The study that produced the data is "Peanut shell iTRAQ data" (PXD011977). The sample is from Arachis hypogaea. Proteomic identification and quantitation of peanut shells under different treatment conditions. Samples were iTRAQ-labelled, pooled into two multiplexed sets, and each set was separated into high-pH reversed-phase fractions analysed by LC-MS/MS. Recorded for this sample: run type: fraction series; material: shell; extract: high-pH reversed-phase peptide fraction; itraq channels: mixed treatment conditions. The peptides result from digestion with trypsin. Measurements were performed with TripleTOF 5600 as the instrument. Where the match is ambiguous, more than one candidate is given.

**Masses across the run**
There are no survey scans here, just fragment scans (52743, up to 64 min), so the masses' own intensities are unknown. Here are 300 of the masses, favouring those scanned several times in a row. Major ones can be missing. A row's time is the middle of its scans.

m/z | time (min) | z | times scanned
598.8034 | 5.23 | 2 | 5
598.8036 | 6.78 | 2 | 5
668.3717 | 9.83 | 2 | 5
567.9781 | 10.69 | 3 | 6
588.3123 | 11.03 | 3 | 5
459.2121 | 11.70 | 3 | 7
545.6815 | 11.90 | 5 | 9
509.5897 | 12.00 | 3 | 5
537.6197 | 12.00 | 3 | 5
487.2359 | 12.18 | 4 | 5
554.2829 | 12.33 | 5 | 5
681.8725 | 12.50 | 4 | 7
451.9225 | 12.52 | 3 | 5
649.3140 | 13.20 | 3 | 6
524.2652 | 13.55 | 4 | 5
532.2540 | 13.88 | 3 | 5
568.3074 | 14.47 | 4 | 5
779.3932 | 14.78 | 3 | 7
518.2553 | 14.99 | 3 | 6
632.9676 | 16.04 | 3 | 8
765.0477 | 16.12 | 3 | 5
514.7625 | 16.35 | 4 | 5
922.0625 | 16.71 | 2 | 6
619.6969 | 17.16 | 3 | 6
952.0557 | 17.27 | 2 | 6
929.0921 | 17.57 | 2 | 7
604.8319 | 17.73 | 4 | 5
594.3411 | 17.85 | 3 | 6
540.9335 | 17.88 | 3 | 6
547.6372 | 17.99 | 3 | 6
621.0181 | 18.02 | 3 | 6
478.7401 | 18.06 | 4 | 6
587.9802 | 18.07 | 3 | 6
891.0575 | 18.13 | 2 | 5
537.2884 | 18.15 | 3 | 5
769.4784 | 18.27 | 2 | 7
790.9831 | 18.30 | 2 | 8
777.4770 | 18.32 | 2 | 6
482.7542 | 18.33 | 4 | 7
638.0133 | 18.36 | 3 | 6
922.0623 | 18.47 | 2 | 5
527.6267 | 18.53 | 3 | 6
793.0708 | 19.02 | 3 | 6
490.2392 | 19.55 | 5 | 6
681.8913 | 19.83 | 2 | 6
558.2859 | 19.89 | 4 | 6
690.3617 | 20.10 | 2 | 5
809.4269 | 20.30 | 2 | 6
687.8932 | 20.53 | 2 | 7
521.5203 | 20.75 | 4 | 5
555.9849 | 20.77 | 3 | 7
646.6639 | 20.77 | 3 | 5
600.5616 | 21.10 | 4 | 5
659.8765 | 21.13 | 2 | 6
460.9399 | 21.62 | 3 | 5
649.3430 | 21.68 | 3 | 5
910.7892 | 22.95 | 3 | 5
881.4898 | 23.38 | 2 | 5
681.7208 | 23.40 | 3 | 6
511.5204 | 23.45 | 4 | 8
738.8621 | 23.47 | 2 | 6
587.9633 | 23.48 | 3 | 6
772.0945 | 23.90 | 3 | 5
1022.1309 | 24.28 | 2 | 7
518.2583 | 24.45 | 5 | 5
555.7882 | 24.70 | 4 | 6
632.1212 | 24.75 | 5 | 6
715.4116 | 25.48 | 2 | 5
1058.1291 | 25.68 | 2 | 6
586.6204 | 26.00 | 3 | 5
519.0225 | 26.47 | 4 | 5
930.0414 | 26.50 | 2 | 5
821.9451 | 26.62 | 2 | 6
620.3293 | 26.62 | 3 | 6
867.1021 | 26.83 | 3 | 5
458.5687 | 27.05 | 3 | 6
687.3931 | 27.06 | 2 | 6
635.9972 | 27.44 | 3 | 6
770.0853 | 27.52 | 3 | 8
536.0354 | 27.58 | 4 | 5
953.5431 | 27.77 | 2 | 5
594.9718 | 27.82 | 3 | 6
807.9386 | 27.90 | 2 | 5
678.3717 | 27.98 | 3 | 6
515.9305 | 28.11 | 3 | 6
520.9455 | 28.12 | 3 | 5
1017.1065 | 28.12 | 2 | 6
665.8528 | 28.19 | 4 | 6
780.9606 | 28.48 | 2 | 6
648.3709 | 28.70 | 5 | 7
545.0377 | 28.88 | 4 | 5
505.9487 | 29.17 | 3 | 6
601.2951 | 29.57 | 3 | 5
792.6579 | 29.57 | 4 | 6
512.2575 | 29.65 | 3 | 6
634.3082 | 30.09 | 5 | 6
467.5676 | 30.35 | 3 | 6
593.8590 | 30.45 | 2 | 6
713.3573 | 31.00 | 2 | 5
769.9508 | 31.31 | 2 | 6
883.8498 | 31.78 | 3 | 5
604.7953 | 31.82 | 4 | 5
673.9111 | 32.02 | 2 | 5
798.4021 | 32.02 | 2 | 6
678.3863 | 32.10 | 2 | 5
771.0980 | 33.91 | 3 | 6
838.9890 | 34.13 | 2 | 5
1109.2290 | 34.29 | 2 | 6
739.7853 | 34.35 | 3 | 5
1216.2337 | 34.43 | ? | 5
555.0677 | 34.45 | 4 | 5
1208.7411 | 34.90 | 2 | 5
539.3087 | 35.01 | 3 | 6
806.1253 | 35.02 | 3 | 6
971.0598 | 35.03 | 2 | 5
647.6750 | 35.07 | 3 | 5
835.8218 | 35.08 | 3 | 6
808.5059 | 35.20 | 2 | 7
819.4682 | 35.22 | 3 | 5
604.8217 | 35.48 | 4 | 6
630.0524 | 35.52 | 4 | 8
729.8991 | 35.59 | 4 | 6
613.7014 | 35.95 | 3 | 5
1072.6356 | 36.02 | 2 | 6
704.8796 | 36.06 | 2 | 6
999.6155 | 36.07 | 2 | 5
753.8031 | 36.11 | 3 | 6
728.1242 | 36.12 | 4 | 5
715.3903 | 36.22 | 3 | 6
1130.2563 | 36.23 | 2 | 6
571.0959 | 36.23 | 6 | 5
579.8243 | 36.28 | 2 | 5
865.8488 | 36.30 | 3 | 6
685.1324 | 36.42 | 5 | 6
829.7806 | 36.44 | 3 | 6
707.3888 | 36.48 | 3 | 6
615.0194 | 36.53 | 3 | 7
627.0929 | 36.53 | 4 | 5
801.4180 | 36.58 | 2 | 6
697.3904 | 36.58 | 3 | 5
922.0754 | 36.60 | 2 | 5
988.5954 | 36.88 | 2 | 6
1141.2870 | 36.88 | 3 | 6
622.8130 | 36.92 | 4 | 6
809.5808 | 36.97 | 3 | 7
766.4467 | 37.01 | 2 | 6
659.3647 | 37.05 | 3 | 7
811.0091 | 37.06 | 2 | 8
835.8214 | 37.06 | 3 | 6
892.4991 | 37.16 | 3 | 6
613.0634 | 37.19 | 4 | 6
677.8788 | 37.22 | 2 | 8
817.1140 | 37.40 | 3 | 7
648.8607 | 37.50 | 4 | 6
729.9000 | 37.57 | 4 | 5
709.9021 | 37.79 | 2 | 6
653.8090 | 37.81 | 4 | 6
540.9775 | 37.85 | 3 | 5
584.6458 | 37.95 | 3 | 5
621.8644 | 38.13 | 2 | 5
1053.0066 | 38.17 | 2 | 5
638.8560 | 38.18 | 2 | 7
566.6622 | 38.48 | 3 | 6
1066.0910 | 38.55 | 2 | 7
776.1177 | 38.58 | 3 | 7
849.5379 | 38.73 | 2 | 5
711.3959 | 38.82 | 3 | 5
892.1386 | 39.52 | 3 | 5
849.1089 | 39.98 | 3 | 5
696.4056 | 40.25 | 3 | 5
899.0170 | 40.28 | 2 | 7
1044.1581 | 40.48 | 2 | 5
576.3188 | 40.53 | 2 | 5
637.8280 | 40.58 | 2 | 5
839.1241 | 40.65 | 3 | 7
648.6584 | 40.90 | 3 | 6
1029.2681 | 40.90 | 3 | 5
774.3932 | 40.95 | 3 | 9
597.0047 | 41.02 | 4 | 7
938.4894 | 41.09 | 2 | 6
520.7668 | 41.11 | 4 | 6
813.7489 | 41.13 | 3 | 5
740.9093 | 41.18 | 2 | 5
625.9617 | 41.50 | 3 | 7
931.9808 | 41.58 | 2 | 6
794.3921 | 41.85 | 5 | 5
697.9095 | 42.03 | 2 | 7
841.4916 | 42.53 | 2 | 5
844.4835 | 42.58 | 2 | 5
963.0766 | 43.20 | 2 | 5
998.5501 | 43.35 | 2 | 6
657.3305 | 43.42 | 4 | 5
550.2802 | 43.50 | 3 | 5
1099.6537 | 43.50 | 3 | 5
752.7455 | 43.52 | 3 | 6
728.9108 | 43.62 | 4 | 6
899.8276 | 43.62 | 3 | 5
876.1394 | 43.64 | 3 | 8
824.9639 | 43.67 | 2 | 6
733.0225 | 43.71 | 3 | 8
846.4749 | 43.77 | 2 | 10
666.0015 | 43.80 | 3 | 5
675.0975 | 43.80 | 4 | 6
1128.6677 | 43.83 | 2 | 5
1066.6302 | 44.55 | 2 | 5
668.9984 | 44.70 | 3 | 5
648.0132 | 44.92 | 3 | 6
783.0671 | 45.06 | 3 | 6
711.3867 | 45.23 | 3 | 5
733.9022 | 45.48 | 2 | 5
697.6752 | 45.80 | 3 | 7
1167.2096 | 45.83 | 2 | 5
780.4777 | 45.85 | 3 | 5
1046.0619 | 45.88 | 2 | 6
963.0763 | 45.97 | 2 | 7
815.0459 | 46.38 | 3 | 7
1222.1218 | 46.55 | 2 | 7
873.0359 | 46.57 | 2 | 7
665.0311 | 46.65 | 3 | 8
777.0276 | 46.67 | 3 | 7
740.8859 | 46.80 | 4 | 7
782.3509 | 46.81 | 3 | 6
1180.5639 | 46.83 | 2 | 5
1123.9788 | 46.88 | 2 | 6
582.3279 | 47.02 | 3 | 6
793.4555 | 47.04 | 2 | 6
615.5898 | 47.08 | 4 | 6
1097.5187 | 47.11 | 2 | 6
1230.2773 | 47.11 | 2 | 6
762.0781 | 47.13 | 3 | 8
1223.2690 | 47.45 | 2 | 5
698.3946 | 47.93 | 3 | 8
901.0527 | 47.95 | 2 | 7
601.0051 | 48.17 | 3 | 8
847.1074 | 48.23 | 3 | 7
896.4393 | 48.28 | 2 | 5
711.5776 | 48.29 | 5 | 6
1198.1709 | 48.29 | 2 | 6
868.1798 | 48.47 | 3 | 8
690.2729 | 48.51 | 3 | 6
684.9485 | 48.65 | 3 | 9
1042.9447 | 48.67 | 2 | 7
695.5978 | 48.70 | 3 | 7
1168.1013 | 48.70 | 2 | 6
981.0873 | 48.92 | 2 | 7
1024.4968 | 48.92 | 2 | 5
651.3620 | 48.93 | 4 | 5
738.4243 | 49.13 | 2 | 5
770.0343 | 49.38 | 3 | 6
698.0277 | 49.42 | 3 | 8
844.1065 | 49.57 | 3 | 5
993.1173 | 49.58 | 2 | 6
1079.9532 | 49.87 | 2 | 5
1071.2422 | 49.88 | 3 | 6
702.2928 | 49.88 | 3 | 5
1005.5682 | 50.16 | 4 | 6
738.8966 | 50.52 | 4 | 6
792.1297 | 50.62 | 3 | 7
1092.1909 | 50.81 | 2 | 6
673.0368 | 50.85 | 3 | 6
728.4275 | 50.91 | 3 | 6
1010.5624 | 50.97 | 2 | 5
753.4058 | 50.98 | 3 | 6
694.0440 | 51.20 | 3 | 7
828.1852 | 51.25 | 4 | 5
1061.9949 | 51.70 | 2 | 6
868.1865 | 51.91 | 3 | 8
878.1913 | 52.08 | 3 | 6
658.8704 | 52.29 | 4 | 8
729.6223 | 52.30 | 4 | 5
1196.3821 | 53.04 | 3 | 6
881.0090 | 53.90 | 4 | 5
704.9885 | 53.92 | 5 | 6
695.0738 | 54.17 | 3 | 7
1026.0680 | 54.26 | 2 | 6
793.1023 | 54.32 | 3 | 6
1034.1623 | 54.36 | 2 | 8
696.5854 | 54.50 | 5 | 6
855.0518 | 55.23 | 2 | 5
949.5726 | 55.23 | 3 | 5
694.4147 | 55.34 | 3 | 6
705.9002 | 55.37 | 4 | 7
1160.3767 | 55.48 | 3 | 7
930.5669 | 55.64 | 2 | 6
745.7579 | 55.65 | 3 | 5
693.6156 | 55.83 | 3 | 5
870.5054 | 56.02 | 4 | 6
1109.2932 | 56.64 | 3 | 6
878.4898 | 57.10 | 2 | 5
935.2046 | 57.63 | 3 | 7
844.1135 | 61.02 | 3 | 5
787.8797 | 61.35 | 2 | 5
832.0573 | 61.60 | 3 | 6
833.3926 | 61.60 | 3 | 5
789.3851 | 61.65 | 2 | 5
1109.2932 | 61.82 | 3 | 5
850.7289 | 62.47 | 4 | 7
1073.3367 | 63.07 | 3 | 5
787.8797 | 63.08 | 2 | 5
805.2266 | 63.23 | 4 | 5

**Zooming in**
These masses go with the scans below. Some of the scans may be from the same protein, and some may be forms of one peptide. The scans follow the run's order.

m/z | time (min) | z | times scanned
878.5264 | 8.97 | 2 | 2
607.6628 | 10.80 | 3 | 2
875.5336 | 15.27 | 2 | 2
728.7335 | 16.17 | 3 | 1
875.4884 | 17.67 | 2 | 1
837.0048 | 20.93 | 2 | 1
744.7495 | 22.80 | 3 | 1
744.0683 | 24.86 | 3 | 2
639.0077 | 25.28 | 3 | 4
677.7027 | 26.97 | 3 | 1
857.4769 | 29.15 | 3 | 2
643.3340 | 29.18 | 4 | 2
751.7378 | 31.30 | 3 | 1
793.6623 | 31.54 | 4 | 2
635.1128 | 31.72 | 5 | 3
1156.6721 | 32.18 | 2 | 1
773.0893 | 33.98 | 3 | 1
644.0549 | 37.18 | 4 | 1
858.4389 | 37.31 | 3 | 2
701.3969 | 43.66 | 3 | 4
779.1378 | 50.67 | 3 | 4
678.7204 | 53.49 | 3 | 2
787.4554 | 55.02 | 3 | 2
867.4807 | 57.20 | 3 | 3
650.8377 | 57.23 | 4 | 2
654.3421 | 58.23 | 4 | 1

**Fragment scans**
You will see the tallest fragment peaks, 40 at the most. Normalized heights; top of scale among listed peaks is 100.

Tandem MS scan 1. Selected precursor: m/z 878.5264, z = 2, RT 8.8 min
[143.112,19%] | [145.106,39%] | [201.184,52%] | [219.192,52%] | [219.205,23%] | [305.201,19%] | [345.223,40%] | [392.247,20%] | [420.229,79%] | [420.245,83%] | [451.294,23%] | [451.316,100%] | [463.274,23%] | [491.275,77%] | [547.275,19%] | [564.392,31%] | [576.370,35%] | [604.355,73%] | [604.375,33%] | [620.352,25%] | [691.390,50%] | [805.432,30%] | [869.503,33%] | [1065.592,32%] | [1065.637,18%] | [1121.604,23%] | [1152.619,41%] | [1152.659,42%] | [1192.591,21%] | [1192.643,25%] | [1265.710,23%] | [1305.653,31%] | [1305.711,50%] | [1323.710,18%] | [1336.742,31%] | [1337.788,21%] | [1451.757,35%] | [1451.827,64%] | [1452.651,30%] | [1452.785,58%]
Ions assigned:
- 451.32: y1
- 420.25: b1
- 491.28: b2
- 604.36: b3
- 691.39: b4
- 1305.71: b11
- 1152.66: y9
- 576.37: a3
- 869.50: p-H2O++
- 564.39: y2
- 805.43: b6
- 463.27: a2
- 1192.59: b10
- 392.25: a1
- 1065.64: y8
Top candidate: (+304.21)-DAISGGSTQAIK(+304.21), 99%

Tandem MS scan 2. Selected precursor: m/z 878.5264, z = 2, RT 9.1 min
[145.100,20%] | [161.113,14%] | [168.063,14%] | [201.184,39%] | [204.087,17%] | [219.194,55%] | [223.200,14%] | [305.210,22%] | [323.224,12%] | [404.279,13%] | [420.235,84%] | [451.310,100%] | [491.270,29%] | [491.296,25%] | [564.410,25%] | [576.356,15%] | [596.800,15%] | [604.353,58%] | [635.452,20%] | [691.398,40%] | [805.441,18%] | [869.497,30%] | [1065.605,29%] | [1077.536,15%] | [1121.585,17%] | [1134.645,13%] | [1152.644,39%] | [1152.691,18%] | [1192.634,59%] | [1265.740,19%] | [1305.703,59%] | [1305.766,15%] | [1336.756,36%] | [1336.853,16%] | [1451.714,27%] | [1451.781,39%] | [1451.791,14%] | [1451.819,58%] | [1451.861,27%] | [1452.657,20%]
Same precursor as scan 1 and at about the same time. Recurring here: that scan's b1, b2, b3, b4, b6, b11, y1 and y9.
Ions assigned:
- 451.31: y1
- 420.24: b1
- 1192.63: b10
- 1305.70: b11
- 604.35: b3
- 691.40: b4
- 1152.64: y9
- 1336.76: y11
- 869.50: p-H2O++
- 1065.61: y8
- 491.27: b2
- 564.41: y2
- 305.21: intact tag
- 1265.74: y10
- 805.44: b6
- 1121.59: b9
- 576.36: a3
- 1134.65: y9-H2O
Top candidate: (+304.21)-DAISGGSTQAIK(+304.21), 99%

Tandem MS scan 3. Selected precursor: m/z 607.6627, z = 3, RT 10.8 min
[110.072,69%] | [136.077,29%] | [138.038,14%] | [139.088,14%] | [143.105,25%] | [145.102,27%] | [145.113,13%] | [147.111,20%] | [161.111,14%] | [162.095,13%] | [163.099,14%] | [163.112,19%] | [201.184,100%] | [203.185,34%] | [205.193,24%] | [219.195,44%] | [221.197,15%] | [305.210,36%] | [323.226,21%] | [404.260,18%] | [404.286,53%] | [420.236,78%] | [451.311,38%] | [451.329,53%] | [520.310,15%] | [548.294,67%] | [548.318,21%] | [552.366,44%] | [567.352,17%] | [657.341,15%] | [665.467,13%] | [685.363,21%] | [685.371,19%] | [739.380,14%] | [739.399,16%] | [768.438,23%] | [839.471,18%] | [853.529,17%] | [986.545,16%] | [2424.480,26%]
Ions assigned:
- 404.29: b1
- 552.37: y2
- 451.31: y1
- 136.08: imm(Y)
- 567.35: b2
- 853.53: y5
- 739.40: b4
Top candidate: (+304.21)-VYGDQTSTITK(+304.21), 99%

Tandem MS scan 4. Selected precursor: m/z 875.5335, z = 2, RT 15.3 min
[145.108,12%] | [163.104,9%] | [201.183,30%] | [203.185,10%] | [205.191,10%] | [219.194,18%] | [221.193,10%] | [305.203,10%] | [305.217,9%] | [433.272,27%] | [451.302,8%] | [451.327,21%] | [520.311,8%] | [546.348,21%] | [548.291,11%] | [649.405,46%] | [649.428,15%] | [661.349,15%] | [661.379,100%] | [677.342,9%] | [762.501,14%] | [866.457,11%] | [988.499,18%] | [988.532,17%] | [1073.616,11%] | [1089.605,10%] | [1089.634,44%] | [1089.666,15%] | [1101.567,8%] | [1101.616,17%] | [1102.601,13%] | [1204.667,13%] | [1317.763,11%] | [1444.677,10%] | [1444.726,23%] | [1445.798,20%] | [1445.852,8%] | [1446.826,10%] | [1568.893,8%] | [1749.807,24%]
Ions assigned:
- 661.38: b4
- 1089.63: y7
- 433.27: b2
- 451.33: y1
- 546.35: b3
- 988.53: b7
- 1101.62: b8
- 649.43: y3
- 762.50: y4
- 1204.67: y8
- 1073.62: a8
- 1317.76: y9
Top candidate: (+304.21)-GAIDPTEIPTK(+304.21), 99%

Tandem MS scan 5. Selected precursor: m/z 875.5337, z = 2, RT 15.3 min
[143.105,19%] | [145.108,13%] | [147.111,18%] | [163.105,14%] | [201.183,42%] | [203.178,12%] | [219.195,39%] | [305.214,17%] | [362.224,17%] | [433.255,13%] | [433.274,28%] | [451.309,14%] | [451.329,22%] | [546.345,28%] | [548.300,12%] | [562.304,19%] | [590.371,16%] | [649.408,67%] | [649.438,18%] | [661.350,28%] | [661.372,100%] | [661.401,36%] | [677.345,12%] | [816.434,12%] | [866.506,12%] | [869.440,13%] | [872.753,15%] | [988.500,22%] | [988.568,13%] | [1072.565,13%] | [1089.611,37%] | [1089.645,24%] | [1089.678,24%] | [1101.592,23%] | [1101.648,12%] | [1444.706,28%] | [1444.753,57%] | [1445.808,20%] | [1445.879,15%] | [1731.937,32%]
The same precursor as scan 4 and at about the same time. The peaks in common include scan 4's b3, b4, b8 and y7.
Ions assigned:
- 661.37: b4
- 649.41: y3
- 546.35: b3
- 1089.65: y7
- 1101.59: b8
- 988.50: b7
- 362.22: b1
- 451.31: y1
- 866.51: p-H2O++
Top candidate: (+304.21)-GAIDPTEIPTK(+304.21), 90%

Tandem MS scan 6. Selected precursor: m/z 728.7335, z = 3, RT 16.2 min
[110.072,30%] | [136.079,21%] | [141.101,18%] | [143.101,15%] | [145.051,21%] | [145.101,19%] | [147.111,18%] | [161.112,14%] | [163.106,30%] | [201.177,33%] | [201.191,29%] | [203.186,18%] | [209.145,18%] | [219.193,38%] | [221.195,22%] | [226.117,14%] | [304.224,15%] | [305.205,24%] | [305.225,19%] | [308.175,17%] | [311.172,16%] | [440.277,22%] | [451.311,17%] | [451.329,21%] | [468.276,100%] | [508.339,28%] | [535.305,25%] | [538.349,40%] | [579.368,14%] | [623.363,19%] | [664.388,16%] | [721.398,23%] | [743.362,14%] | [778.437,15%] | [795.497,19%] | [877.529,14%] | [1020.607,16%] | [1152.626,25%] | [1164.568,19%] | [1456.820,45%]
Ions assigned:
- 468.28: b1
- 538.35: y2
- 440.28: a1
- 795.50: y5
- 1164.57: b8
- 451.31: y1
- 664.39: b3
- 1020.61: y7
- 311.17: int(PVN)
- 778.44: b4
Top candidate: (+304.21)-YPVNVGDDPQGSISK(+304.21), 99%

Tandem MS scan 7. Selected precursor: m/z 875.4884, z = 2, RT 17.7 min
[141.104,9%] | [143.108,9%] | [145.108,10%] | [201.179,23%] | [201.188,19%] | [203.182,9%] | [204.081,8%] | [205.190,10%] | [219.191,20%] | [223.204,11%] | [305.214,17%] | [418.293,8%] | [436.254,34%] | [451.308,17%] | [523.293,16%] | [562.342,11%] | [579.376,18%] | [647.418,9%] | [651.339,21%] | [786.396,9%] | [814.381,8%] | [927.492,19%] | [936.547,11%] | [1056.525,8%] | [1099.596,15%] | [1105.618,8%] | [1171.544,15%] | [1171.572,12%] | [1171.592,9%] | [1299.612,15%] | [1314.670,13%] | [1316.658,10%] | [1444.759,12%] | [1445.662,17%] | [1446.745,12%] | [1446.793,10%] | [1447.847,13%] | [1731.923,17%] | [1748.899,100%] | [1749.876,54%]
Ions assigned:
- 436.25: b1
- 651.34: b3
- 927.49: b5
- 579.38: y2
- 305.21: intact tag
- 523.29: b2
- 1099.60: y6
- 1299.61: b8
- 1314.67: y8
- 1171.57: b7
- 562.34: y2-NH3
- 936.55: y5
- 1056.53: b6
Top candidate: (+304.21)-MSQYLEDQK(+304.21), 99%

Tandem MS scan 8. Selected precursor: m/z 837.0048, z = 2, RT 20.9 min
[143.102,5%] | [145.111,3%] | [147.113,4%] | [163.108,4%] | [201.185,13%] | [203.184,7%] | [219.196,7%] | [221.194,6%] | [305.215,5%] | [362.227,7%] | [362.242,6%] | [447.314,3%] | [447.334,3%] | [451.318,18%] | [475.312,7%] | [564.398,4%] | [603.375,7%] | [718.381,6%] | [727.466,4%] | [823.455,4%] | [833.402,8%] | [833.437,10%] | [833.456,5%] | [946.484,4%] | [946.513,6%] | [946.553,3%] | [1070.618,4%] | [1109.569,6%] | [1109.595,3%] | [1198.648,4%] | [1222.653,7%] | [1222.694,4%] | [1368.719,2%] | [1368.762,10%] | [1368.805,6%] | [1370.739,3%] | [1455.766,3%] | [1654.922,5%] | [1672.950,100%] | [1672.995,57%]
Ions assigned:
- 451.32: y1
- 833.44: b5
- 1222.65: b8
- 475.31: b2
- 603.38: b3
- 362.23: b1
- 1109.57: b7
- 946.51: b6
- 1198.65: y7
- 564.40: y2
- 727.47: y3
- 1070.62: y6
- 447.31: a2
Top candidate: (+304.21)-GLQDDIYIK(+304.21), 99%

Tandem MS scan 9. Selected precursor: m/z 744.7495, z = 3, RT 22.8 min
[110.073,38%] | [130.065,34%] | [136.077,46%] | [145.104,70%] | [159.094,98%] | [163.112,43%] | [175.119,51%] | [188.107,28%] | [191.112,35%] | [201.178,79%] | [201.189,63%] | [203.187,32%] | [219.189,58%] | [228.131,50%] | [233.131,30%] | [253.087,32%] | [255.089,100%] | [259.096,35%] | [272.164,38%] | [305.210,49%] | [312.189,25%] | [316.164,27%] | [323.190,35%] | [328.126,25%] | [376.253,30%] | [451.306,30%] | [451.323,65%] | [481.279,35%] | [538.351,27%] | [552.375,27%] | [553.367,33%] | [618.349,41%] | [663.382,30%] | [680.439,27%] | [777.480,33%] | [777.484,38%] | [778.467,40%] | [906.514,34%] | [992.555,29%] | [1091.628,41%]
Ions assigned:
- 159.09: imm(W)
- 451.32: y1
- 228.13: b2
- 305.21: intact tag
- 1091.63: y8
- 481.28: b5-H2O
- 777.48: y4
- 992.56: y7
- 552.38: y2
Top candidate: VQASIAANTWVVSGAPQTK(+304.21), 90%

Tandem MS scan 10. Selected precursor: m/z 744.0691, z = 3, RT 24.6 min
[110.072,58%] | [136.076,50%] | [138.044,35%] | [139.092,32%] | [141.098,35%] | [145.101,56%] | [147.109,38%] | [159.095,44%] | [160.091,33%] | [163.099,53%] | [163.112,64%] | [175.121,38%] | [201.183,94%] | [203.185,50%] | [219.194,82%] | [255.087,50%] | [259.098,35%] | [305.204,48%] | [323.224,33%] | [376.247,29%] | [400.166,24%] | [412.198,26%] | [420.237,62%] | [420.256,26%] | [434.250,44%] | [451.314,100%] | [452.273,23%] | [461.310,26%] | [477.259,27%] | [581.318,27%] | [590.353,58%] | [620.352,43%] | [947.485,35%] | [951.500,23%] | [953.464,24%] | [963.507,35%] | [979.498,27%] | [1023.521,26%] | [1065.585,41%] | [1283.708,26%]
Ions assigned:
- 451.31: y1
- 420.24: b1
- 590.35: b3
- 1065.59: y7
- 947.49: b6
- 477.26: b2
- 1283.71: y9
Top candidate: (+304.21)-DGILEDFATQGGDRK(+304.21), 90%

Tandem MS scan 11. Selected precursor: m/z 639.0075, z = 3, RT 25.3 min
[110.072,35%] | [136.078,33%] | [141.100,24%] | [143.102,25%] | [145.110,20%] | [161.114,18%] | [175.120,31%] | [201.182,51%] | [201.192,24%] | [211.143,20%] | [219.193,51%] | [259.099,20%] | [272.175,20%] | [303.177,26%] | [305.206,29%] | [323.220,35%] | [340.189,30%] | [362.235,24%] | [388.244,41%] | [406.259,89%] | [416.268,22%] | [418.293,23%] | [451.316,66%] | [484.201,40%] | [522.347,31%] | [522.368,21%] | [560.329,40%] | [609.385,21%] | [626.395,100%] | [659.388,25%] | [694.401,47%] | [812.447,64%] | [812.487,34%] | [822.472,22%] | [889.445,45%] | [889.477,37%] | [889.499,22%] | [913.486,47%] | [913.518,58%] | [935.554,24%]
Ions assigned:
- 626.40: y5
- 406.26: b1
- 812.45: y7
- 913.52: y8
- 889.45: b6
- 560.33: b3
- 484.20: int(PGVDD)
- 175.12: y1
- 303.18: y2
- 416.27: y3
Top candidate: (+304.21)-TPGVDDLTGEPLIQR, 50%; (+304.21)-TPGVDDITGEPLIQR, 50%
I/L variants: identical fragment masses.

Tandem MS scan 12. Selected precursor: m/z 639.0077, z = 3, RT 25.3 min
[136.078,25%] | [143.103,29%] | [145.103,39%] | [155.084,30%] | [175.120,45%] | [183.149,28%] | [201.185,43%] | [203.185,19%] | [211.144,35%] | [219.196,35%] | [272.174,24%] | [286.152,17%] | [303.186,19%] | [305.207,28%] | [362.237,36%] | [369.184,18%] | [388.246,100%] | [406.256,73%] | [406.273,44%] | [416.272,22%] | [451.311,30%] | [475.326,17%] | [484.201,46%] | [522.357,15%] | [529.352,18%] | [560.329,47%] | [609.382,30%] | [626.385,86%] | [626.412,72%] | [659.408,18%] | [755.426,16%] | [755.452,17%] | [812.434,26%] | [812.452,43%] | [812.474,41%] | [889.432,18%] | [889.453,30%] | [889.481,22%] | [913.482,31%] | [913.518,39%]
Ions assigned:
- 406.26: b1
- 560.33: b3
- 175.12: y1
- 812.45: y7
- 913.52: y8
- 889.45: b6
- 609.38: y5-NH3
- 659.41: b4
- 529.35: y4
- 755.45: y6
- 286.15: y2-NH3
- 475.33: a2
Top candidate: (+304.21)-TPGVDDLTGEPLIQR, 50%; (+304.21)-TPGVDDITGEPLIQR, 50%
I/L variants: identical fragment masses.

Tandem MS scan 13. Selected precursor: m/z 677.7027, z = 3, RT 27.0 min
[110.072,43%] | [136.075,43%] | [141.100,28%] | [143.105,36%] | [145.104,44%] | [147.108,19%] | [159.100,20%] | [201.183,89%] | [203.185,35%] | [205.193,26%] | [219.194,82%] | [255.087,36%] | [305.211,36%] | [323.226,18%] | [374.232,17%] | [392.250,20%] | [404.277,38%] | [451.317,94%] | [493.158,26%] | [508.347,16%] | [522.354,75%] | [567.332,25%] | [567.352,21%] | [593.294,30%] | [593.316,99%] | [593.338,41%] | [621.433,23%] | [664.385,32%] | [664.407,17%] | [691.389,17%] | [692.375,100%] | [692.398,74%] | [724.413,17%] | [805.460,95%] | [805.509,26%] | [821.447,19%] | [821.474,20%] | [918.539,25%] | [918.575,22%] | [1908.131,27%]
Ions assigned:
- 593.32: b3
- 805.46: b5
- 451.32: y1
- 522.35: y2
- 692.40: b4
- 305.21: intact tag
- 493.16: int(FDDD)
- 918.54: b6
- 621.43: y3
- 392.25: b1
Top candidate: (+304.21)-SSNVLIFDDDVAK(+304.21), 99%

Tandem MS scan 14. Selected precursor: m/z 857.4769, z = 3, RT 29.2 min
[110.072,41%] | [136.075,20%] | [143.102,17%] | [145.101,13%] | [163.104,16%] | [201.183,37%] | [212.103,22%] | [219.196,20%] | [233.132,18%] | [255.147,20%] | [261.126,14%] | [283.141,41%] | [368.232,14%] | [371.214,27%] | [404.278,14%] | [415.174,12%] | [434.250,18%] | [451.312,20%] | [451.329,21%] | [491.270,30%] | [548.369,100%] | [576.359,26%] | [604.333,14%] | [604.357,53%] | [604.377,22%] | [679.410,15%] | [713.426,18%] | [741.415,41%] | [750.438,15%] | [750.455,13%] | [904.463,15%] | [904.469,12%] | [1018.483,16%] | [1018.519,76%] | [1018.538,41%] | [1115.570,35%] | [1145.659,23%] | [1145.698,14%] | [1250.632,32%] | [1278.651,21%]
Ions assigned:
- 548.37: y2
- 1018.52: b6
- 604.36: b3
- 110.07: imm(H)
- 741.42: b4
- 1115.57: b7
- 1250.63: a8
- 491.27: b2
- 371.21: b4++
- 576.36: a3
- 1145.66: y9
- 212.10: int(NP)
- 1278.65: b8
- 136.08: imm(Y)
- 451.31: y1
- 434.25: b1
- 679.41: y3
- 750.46: y4
- 904.47: b5
Top candidate: (+304.21)-EGLHYNPYFPGGAIAMPK(+304.21), 99%

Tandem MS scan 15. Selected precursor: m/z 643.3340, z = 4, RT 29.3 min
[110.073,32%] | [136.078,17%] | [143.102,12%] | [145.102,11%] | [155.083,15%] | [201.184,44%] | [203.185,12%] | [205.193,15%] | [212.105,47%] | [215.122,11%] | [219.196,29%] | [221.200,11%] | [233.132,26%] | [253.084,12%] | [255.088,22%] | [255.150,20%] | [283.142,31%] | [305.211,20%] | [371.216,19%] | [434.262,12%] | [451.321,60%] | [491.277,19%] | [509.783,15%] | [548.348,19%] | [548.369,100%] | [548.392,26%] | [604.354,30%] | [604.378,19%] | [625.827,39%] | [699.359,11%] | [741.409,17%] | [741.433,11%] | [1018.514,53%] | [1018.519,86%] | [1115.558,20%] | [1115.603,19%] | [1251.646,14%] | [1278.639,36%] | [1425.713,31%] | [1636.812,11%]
The same neutral mass as scan 14, at another charge and at about the same time. Shared peaks include that scan's b3, b4, b4++, b6, b7, b8, y1 and y2.
Ions assigned:
- 548.37: y2
- 1018.52: b6
- 451.32: y1
- 212.11: int(NP)
- 1278.64: b8
- 110.07: imm(H)
- 283.14: int(PGGA)
- 1425.71: b9
- 604.35: b3
- 1115.56: b7
- 305.21: intact tag
- 491.28: b2
- 371.22: b4++
- 741.41: b4
- 136.08: imm(Y)
- 434.26: b1
- 1636.81: b12
Top candidate: (+304.21)-EGLHYNPYFPGGAIAMPK(+304.21), 99%

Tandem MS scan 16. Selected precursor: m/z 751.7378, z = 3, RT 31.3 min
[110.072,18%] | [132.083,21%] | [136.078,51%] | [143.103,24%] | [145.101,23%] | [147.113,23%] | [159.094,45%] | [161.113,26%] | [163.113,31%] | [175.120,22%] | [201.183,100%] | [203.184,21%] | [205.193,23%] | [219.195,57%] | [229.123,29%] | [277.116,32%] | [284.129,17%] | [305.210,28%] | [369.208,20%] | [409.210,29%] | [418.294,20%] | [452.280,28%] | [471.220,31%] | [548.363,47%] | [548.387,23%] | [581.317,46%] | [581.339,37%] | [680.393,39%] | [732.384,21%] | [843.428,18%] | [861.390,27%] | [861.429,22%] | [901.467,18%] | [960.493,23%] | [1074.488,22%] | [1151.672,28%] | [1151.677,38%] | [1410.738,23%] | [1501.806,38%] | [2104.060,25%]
Ions assigned:
- 136.08: imm(Y)
- 548.36: y2
- 581.32: b2
- 159.09: imm(W)
- 680.39: b3
- 452.28: b1
- 305.21: intact tag
- 1151.67: y7
- 1410.74: y10
- 901.47: y13++
Top candidate: (+304.21)-FEVYGSDFGWGRPK(+304.21), 90%

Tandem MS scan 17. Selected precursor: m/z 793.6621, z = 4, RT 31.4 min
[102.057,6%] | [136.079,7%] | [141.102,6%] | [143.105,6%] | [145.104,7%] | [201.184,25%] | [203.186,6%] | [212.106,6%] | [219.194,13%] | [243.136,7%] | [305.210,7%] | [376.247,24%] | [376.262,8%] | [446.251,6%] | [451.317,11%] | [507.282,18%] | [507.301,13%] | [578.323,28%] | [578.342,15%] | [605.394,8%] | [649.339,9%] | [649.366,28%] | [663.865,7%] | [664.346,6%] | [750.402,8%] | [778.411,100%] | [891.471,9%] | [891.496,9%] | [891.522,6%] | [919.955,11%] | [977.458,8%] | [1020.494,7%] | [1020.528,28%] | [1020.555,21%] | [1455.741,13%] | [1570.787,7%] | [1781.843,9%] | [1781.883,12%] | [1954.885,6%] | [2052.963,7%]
Ions assigned:
- 778.41: b5
- 649.37: b4
- 578.32: b3
- 1020.53: b7
- 376.25: b1
- 507.28: b2
- 1455.74: y10
- 1781.88: y13
- 451.32: y1
- 919.96: y14++
- 891.50: b6
- 605.39: y3
- 977.46: y15++
- 1570.79: y11
- 663.87: y9++
- 305.21: intact tag
- 2052.96: y16
Top candidate: (+304.21)-AMAAEIEVVDGPNDEGEMFTRPGK(+304.21), 99%

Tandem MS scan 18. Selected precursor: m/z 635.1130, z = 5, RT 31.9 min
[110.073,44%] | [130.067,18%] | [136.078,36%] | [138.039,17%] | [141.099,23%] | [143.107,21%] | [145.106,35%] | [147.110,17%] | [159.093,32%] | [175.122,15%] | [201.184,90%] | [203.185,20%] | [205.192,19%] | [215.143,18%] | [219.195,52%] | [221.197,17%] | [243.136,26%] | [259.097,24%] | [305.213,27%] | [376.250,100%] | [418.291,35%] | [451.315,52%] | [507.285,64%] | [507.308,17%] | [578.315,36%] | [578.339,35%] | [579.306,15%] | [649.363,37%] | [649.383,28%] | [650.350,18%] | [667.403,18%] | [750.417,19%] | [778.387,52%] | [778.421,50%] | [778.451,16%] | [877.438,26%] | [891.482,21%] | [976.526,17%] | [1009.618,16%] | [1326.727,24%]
Same neutral mass as scan 17, at another charge and at about the same time. Shared peaks include scan 17's b1, b2, b4, b5, b6 and y1.
Ions assigned:
- 376.25: b1
- 507.29: b2
- 451.32: y1
- 778.42: b5
- 649.36: b4
- 578.34: b3
- 305.21: intact tag
- 1326.73: y9
- 891.48: b6
- 750.42: a5
- 1009.62: y6
Top candidate: (+304.21)-AMAAEIEVVDGPNDEGEMFTRPGK(+304.21), 90%

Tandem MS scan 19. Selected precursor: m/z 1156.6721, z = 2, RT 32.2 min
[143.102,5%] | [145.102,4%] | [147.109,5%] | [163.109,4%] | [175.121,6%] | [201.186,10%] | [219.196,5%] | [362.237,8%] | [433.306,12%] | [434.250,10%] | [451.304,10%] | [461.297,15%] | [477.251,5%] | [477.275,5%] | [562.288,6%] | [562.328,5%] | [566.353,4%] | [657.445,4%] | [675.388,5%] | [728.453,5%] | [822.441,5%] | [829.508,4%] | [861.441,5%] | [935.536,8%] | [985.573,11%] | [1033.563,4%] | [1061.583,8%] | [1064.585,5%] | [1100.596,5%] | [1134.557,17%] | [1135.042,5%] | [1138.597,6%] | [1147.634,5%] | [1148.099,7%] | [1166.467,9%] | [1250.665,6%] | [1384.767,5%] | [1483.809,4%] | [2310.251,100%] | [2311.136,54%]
Ions assigned:
- 461.30: b2
- 433.31: a2
- 985.57: y10
- 362.24: b1
- 175.12: y1
- 728.45: b5
- 1100.60: y11
- 1147.63: p-H2O++
- 1384.77: y14
- 829.51: b6
- 1483.81: y15
Top candidate: (+304.21)-GVPVATVAVNN(+0.98)ATNAGLLAVR, 85%

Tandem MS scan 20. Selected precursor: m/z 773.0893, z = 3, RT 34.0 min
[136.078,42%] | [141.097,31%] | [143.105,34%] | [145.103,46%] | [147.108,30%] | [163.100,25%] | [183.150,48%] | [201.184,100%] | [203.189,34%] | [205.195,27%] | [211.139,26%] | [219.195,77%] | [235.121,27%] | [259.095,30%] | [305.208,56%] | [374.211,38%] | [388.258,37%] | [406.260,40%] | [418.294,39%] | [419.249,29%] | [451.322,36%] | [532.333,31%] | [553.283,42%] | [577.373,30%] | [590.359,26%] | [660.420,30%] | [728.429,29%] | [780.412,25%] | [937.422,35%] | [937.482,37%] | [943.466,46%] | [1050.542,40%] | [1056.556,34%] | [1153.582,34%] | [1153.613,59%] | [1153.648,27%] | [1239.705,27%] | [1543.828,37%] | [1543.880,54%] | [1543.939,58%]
Ions assigned:
- 1153.61: y10
- 136.08: imm(Y)
- 553.28: y5
- 1050.54: b7
- 406.26: b1
- 1056.56: y9
- 780.41: y7
Top candidate: (+304.21)-TFPDDGLLPIYINPHSGR isolated at M+1, 90%

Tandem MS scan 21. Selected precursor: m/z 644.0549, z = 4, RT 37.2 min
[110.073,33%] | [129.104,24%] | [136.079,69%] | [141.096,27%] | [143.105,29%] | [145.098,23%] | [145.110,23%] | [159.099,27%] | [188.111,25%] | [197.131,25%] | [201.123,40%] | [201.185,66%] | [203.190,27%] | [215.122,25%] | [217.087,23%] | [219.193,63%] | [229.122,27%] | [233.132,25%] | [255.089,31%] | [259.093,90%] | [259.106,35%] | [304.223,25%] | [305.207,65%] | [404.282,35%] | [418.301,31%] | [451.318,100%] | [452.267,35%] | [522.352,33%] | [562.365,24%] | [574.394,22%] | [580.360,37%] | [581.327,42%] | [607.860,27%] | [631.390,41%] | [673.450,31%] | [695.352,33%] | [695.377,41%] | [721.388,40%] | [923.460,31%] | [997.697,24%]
Ions assigned:
- 451.32: y1
- 581.33: b2
- 695.38: b3
- 580.36: y2
- 923.46: b5
Top candidate: (+304.21)-FENIDLSSGDFADYDEK(+304.21), 90%

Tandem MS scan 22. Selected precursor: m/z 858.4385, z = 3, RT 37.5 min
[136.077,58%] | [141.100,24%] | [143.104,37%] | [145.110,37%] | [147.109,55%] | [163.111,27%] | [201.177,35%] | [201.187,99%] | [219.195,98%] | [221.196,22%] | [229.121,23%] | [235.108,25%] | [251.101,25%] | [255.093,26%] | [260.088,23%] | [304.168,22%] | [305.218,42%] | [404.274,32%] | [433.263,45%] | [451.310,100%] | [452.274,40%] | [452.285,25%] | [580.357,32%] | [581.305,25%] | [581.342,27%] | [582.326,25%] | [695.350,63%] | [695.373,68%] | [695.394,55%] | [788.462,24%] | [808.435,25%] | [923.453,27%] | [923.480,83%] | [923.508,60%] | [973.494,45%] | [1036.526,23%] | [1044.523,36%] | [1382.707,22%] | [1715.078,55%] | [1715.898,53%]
Same neutral mass as scan 21, at another charge and at about the same time. Recurring here: that scan's b3, b5, y1 and y2.
Ions assigned:
- 451.31: y1
- 923.48: b5
- 695.37: b3
- 136.08: imm(Y)
- 695.39: y3
- 973.49: y5
- 305.22: intact tag
- 1044.52: y6
- 580.36: y2
- 808.44: b4
- 452.29: b1
- 260.09: int(SGD)
- 1382.71: b10
Top candidate: (+304.21)-FENIDLSSGDFADYDEK(+304.21), 99%

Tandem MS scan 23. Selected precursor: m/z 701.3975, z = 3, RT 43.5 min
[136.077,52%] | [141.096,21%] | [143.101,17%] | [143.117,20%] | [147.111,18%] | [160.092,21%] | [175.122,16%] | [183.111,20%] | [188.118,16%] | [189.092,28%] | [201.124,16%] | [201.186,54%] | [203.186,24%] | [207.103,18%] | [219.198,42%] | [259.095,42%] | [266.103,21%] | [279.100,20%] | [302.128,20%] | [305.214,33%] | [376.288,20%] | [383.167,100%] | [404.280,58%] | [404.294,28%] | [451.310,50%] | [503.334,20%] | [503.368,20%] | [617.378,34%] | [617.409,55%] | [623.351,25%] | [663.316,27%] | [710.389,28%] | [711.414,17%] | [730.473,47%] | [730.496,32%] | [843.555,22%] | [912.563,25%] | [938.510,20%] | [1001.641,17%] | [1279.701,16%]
Ions assigned:
- 404.28: b1
- 136.08: imm(Y)
- 451.31: y1
- 730.47: b5
- 617.38: b4
- 305.21: intact tag
- 710.39: y4
- 912.56: b7-H2O
- 623.35: y3
- 843.56: b6
- 938.51: y6
- 376.29: a1
- 1001.64: b8
- 1279.70: b10
Top candidate: (+304.21)-VVGGLLSAYDLSGDK(+304.21), 99%

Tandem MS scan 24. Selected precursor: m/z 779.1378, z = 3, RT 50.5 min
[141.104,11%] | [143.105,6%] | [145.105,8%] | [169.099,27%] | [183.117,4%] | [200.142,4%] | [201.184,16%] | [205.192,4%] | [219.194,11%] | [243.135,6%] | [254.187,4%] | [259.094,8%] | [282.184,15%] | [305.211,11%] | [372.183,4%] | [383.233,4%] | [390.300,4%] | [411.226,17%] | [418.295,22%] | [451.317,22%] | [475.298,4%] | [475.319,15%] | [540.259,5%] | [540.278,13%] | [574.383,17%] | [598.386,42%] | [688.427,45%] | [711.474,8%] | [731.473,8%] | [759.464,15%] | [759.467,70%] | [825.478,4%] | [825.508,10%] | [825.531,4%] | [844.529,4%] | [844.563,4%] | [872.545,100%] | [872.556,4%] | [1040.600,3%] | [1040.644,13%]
Ions assigned:
- 759.47: b5
- 688.43: b4
- 598.39: y2
- 169.10: int(PA)
- 451.32: y1
- 418.30: b1
- 574.38: b3
- 411.23: int(PAIE)
- 475.32: b2
- 1040.64: b8
- 141.10: int(PA-CO)
- 305.21: intact tag
- 825.51: y4
- 259.09: int(EE)
- 731.47: a5
- 711.47: y3
- 243.14: int(IE)
- 872.56: b6
- 390.30: a1
Top candidate: (+304.21)-IGVNAIPAIEEVNIFK(+304.21), 99%

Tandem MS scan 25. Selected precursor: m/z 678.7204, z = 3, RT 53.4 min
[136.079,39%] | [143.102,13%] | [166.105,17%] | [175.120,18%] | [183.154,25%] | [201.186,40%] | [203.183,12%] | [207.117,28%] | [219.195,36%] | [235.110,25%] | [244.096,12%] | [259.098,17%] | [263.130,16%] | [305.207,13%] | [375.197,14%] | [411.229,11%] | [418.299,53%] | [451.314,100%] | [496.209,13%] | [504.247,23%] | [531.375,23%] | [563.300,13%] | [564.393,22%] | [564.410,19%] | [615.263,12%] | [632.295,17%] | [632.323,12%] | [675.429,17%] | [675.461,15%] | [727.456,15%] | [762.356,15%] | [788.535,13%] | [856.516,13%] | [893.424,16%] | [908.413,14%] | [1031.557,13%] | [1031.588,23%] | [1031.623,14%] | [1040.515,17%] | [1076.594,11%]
Ions assigned:
- 451.31: y1
- 418.30: b1
- 1031.59: b7
- 531.38: b2
- 564.41: y2
- 675.43: b4
- 727.46: y3
- 856.52: y4
Top candidate: (+304.21)-LLSGLQDFEYLK(+304.21), 99%

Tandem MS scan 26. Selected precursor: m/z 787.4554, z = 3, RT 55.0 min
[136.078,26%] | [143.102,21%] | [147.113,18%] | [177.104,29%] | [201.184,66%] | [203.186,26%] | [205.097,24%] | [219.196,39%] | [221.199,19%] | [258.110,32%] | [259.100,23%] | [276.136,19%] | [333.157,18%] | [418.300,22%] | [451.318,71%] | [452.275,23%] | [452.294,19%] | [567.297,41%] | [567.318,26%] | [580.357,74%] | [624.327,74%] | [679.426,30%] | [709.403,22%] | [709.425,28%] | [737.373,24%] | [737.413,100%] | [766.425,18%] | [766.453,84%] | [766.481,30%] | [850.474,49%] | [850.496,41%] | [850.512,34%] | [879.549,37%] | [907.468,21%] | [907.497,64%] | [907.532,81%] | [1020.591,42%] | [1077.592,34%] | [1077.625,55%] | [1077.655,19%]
Ions assigned:
- 737.41: b4
- 766.45: y4
- 907.53: b6
- 580.36: y2
- 624.33: b3
- 451.32: y1
- 1077.63: b8
- 1020.59: b7
- 850.50: b5
- 879.55: y5
- 258.11: int(QE)
- 679.43: y3
- 177.10: int(GF-CO)
- 567.32: b2
- 205.10: int(GF)
- 452.28: b1
- 276.14: int(FQ)
- 333.16: int(GFQ)
Top candidate: (+304.21)-FDGILGLGFQEISVEK(+304.21), 99%

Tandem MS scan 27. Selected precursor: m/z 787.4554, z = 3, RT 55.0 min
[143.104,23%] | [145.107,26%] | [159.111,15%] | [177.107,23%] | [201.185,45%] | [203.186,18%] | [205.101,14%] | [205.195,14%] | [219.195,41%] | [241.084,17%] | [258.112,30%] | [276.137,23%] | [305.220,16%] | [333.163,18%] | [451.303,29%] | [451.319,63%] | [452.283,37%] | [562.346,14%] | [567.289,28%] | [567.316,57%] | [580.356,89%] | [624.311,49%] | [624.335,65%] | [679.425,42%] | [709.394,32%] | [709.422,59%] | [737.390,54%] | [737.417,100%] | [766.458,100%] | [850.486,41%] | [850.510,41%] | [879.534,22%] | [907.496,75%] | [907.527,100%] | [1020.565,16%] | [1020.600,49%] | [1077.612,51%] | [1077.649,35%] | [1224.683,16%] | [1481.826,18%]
Same precursor as scan 26 and at about the same time. The peaks in common include scan 26's b6, b7, b8, y1, y2, y3, y4 and y5.
Ions assigned:
- 907.53: b6
- 766.46: y4
- 737.42: b4
- 580.36: y2
- 624.34: b3
- 451.32: y1
- 567.32: b2
- 1077.61: b8
- 1020.60: b7
- 679.43: y3
- 850.49: b5
- 452.28: b1
- 879.53: y5
- 1224.68: b9
- 562.35: y2-H2O
Top candidate: (+304.21)-FDGILGLGFQEISVEK(+304.21), 99%

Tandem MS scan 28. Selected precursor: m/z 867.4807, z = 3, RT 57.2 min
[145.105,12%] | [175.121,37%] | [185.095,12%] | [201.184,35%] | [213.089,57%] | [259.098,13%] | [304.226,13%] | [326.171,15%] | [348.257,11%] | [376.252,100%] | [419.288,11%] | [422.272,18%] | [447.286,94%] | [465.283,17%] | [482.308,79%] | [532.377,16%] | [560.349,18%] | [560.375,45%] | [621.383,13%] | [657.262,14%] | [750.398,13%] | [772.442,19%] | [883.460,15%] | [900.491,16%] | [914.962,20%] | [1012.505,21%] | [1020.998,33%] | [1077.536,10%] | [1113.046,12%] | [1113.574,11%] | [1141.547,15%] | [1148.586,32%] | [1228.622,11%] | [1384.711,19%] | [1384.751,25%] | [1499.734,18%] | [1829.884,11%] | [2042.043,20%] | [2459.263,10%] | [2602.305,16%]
Ions assigned:
- 376.25: b1
- 447.29: b2
- 482.31: y4
- 560.38: b3
- 175.12: y1
- 1021.00: y17++
- 1148.59: b18-NH3++
- 1384.75: y11
- 1012.51: y8-NH3
- 914.96: y15++
- 772.44: b5
- 465.28: y4-NH3
- 532.38: a3
- 900.49: y7
- 1141.55: y9-NH3
- 326.17: int(LPD)
- 883.46: y7-NH3
- 750.40: y12++
- 621.38: y5-NH3
- 348.26: a1
- 419.29: a2
- 1077.54: y18++
Top candidate: (+304.21)-AALPDLTDDLLEEMMRPPLR, 90%

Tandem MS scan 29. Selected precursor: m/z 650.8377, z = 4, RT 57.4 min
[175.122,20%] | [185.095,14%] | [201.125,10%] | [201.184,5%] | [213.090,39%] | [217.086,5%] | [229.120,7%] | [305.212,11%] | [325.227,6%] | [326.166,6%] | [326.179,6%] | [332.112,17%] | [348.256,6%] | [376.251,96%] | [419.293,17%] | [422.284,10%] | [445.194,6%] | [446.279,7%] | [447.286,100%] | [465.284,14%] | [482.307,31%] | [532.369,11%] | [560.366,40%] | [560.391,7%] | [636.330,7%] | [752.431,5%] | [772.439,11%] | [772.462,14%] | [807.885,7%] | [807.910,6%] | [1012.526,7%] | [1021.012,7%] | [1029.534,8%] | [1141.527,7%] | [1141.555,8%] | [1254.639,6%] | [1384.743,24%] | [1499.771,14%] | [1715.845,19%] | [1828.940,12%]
The same neutral mass as scan 28, at another charge and at about the same time. Recurring here: that scan's b1, b2, b3, b5, y1, y4, y11 and y17++.
Ions assigned:
- 447.29: b2
- 376.25: b1
- 560.37: b3
- 482.31: y4
- 1384.74: y11
- 175.12: y1
- 1715.85: y14
- 419.29: a2
- 465.28: y4-NH3
- 1499.77: y12
- 1828.94: y15
- 532.37: a3
- 305.21: intact tag
- 772.44: b5
- 201.13: int(DL-CO)
- 1141.56: y9-NH3
- 1029.53: y8
- 229.12: int(DL)
- 1012.53: y8-NH3
- 1021.01: y17++
- 636.33: y10++
- 445.19: int(DLTD)
- 348.26: a1
- 1254.64: y10-NH3
- 807.91: y13++
- 752.43: y6-NH3
Top candidate: (+304.21)-AALPDLTDDLLEEMMRPPLR, 99%

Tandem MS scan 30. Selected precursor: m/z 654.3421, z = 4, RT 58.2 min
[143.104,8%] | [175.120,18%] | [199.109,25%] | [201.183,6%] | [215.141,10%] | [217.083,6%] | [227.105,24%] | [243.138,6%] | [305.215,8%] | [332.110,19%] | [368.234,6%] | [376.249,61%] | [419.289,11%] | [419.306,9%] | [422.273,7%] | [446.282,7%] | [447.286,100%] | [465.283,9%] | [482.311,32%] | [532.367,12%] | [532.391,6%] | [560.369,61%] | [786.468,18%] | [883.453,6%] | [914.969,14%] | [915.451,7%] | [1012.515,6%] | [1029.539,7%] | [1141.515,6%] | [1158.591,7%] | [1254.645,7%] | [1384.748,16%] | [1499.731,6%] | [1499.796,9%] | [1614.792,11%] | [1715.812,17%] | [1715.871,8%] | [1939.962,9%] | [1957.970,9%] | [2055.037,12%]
Ions assigned:
- 447.29: b2
- 376.25: b1
- 560.37: b3
- 482.31: y4
- 199.11: int(PE-CO)
- 227.11: int(PE)
- 332.11: int(TDD)
- 175.12: y1
- 786.47: b5
- 1384.75: y11
- 914.97: y15++
- 532.37: a3
- 2055.04: y17
- 1614.79: y13
- 419.29: a2
- 215.14: int(LT)
- 1957.97: y16
- 465.28: y4-NH3
- 1939.96: y16-H2O
- 1499.80: y12
- 305.22: intact tag
- 1715.87: y14
- 1254.65: y10-NH3
- 1029.54: y8
- 1158.59: y9
- 883.45: y7-NH3
- 1012.52: y8-NH3
- 368.23: y3-NH3
- 217.08: int(TD)
Top candidate: (+304.21)-AALPELTDDLLEEMMRPPLR, 99%

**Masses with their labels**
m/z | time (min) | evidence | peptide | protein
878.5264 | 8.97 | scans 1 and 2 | (+304.21)-DAISGGSTQAIK(+304.21) | Uncharacterized protein (A0A444ZC42)
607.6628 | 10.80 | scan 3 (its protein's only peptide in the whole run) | (+304.21)-VYGDQTSTITK(+304.21) | a variant or close relative of Lipoxygenase (A0A444XDE6) (rests on one peptide)
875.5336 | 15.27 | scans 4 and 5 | (+304.21)-GAIDPTEIPTK(+304.21) | Uncharacterized protein (A0A445CBU8)
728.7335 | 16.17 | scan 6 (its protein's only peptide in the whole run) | (+304.21)-YPVNVGDDPQGSISK(+304.21) | Guanine nucleotide exchange factor SPIKE 1 (A0A444Z331) (rests on one peptide)
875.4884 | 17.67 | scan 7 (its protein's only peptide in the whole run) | (+304.21)-MSQYLEDQK(+304.21) | phosphoribosylaminoimidazole carboxylase (A0A444XNG7) (rests on one peptide)
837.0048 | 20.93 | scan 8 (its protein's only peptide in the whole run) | (+304.21)-GLQDDIYIK(+304.21) | alpha-glucosidase (A0A444ZE12) (rests on one peptide)
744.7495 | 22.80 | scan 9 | VQASIAANTWVVSGAPQTK(+304.21) | Nascent polypeptide-associated complex subunit beta (A0A445E4V3)
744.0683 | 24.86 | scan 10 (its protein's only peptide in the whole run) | (+304.21)-DGILEDFATQGGDRK(+304.21) | Tubulin gamma chain (A0A445A3R0) (rests on one peptide)
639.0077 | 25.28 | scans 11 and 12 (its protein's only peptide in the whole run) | (+304.21)-TPGVDDLTGEPLIQR (I or L uncertain) | adenylate kinase (A0A444XXG6) (rests on one peptide)
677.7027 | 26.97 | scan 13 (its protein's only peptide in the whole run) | (+304.21)-SSNVLIFDDDVAK(+304.21) | non-specific serine/threonine protein kinase (A0A444YIX7) (rests on one peptide)
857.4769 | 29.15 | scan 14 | (+304.21)-EGLHYNPYFPGGAIAMPK(+304.21) | Cytochrome c domain-containing protein (A0A445EV57)
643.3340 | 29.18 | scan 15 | (+304.21)-EGLHYNPYFPGGAIAMPK(+304.21) | Cytochrome c domain-containing protein (A0A445EV57)
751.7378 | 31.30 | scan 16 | (+304.21)-FEVYGSDFGWGRPK(+304.21) | Anthocyanin 5-aromatic acyltransferase (A0A444WMY2)
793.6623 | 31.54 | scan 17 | (+304.21)-AMAAEIEVVDGPNDEGEMFTRPGK(+304.21) | Cytochrome c domain-containing protein (A0A445EV57)
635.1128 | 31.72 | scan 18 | (+304.21)-AMAAEIEVVDGPNDEGEMFTRPGK(+304.21) | Cytochrome c domain-containing protein (A0A445EV57)
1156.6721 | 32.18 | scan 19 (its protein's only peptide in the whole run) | (+304.21)-GVPVATVAVNN(+0.98)ATNAGLLAVR | phosphoribosylaminoimidazole carboxylase (A0A444XNG7) (rests on one peptide)
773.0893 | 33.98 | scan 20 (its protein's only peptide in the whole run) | (+304.21)-TFPDDGLLPIYINPHSGR isolated at M+1 | alpha-1,2-Mannosidase (A0A445BQU4) (rests on one peptide)
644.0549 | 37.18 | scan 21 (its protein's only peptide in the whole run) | (+304.21)-FENIDLSSGDFADYDEK(+304.21) | Uncharacterized protein (A0A444YVZ1) (rests on one peptide)
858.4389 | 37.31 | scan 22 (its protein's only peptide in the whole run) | (+304.21)-FENIDLSSGDFADYDEK(+304.21) | Uncharacterized protein (A0A444YVZ1) (rests on one peptide)
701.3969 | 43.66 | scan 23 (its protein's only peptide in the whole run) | (+304.21)-VVGGLLSAYDLSGDK(+304.21) | alpha-1,2-Mannosidase (A0A445BQU4) (rests on one peptide)
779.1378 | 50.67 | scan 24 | (+304.21)-IGVNAIPAIEEVNIFK(+304.21) | Nascent polypeptide-associated complex subunit beta (A0A445E4V3)
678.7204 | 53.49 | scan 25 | (+304.21)-LLSGLQDFEYLK(+304.21) | Uncharacterized protein (A0A445CBU8)
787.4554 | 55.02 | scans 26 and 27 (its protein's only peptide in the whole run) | (+304.21)-FDGILGLGFQEISVEK(+304.21) | Aspartic proteinase (A0A444YJE1) (rests on one peptide)
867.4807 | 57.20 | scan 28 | (+304.21)-AALPDLTDDLLEEMMRPPLR | CYN
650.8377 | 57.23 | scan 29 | (+304.21)-AALPDLTDDLLEEMMRPPLR | CYN
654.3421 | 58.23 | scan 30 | (+304.21)-AALPELTDDLLEEMMRPPLR | a variant or close relative of CYN

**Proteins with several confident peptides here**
- Scans 4, 5 and 25: 2 peptides of Uncharacterized protein (Ahy_A07g034437, A0A445CBU8). These scans cover residues 39-49 and 632-643 of its 690 residues.
- Scans 7 and 19: 2 peptides of phosphoribosylaminoimidazole carboxylase (Ahy_B09g097121, A0A444XNG7). These scans cover residues 578-598 and 611-619 of its 640 residues.
- Scans 9 and 24: 2 peptides of Nascent polypeptide-associated complex subunit beta (Ahy_A03g016874, A0A445E4V3). These scans cover residues 46-61 and 73-91 of its 159 residues.
- Scans 14, 15, 17 and 18: 2 peptides of Cytochrome c domain-containing protein (Ahy_A01g004046, A0A445EV57). These scans cover residues 129-152 and 211-228 of its 307 residues.
- Scans 20 and 23: 2 peptides of alpha-1,2-Mannosidase (Ahy_A09g046753, A0A445BQU4). These scans cover residues 199-213 and 296-313 of its 592 residues.
- Scans 28, 29 and 30: 2 peptides of Cyanate hydratase (CYN, A0A445C853) or of its close relatives.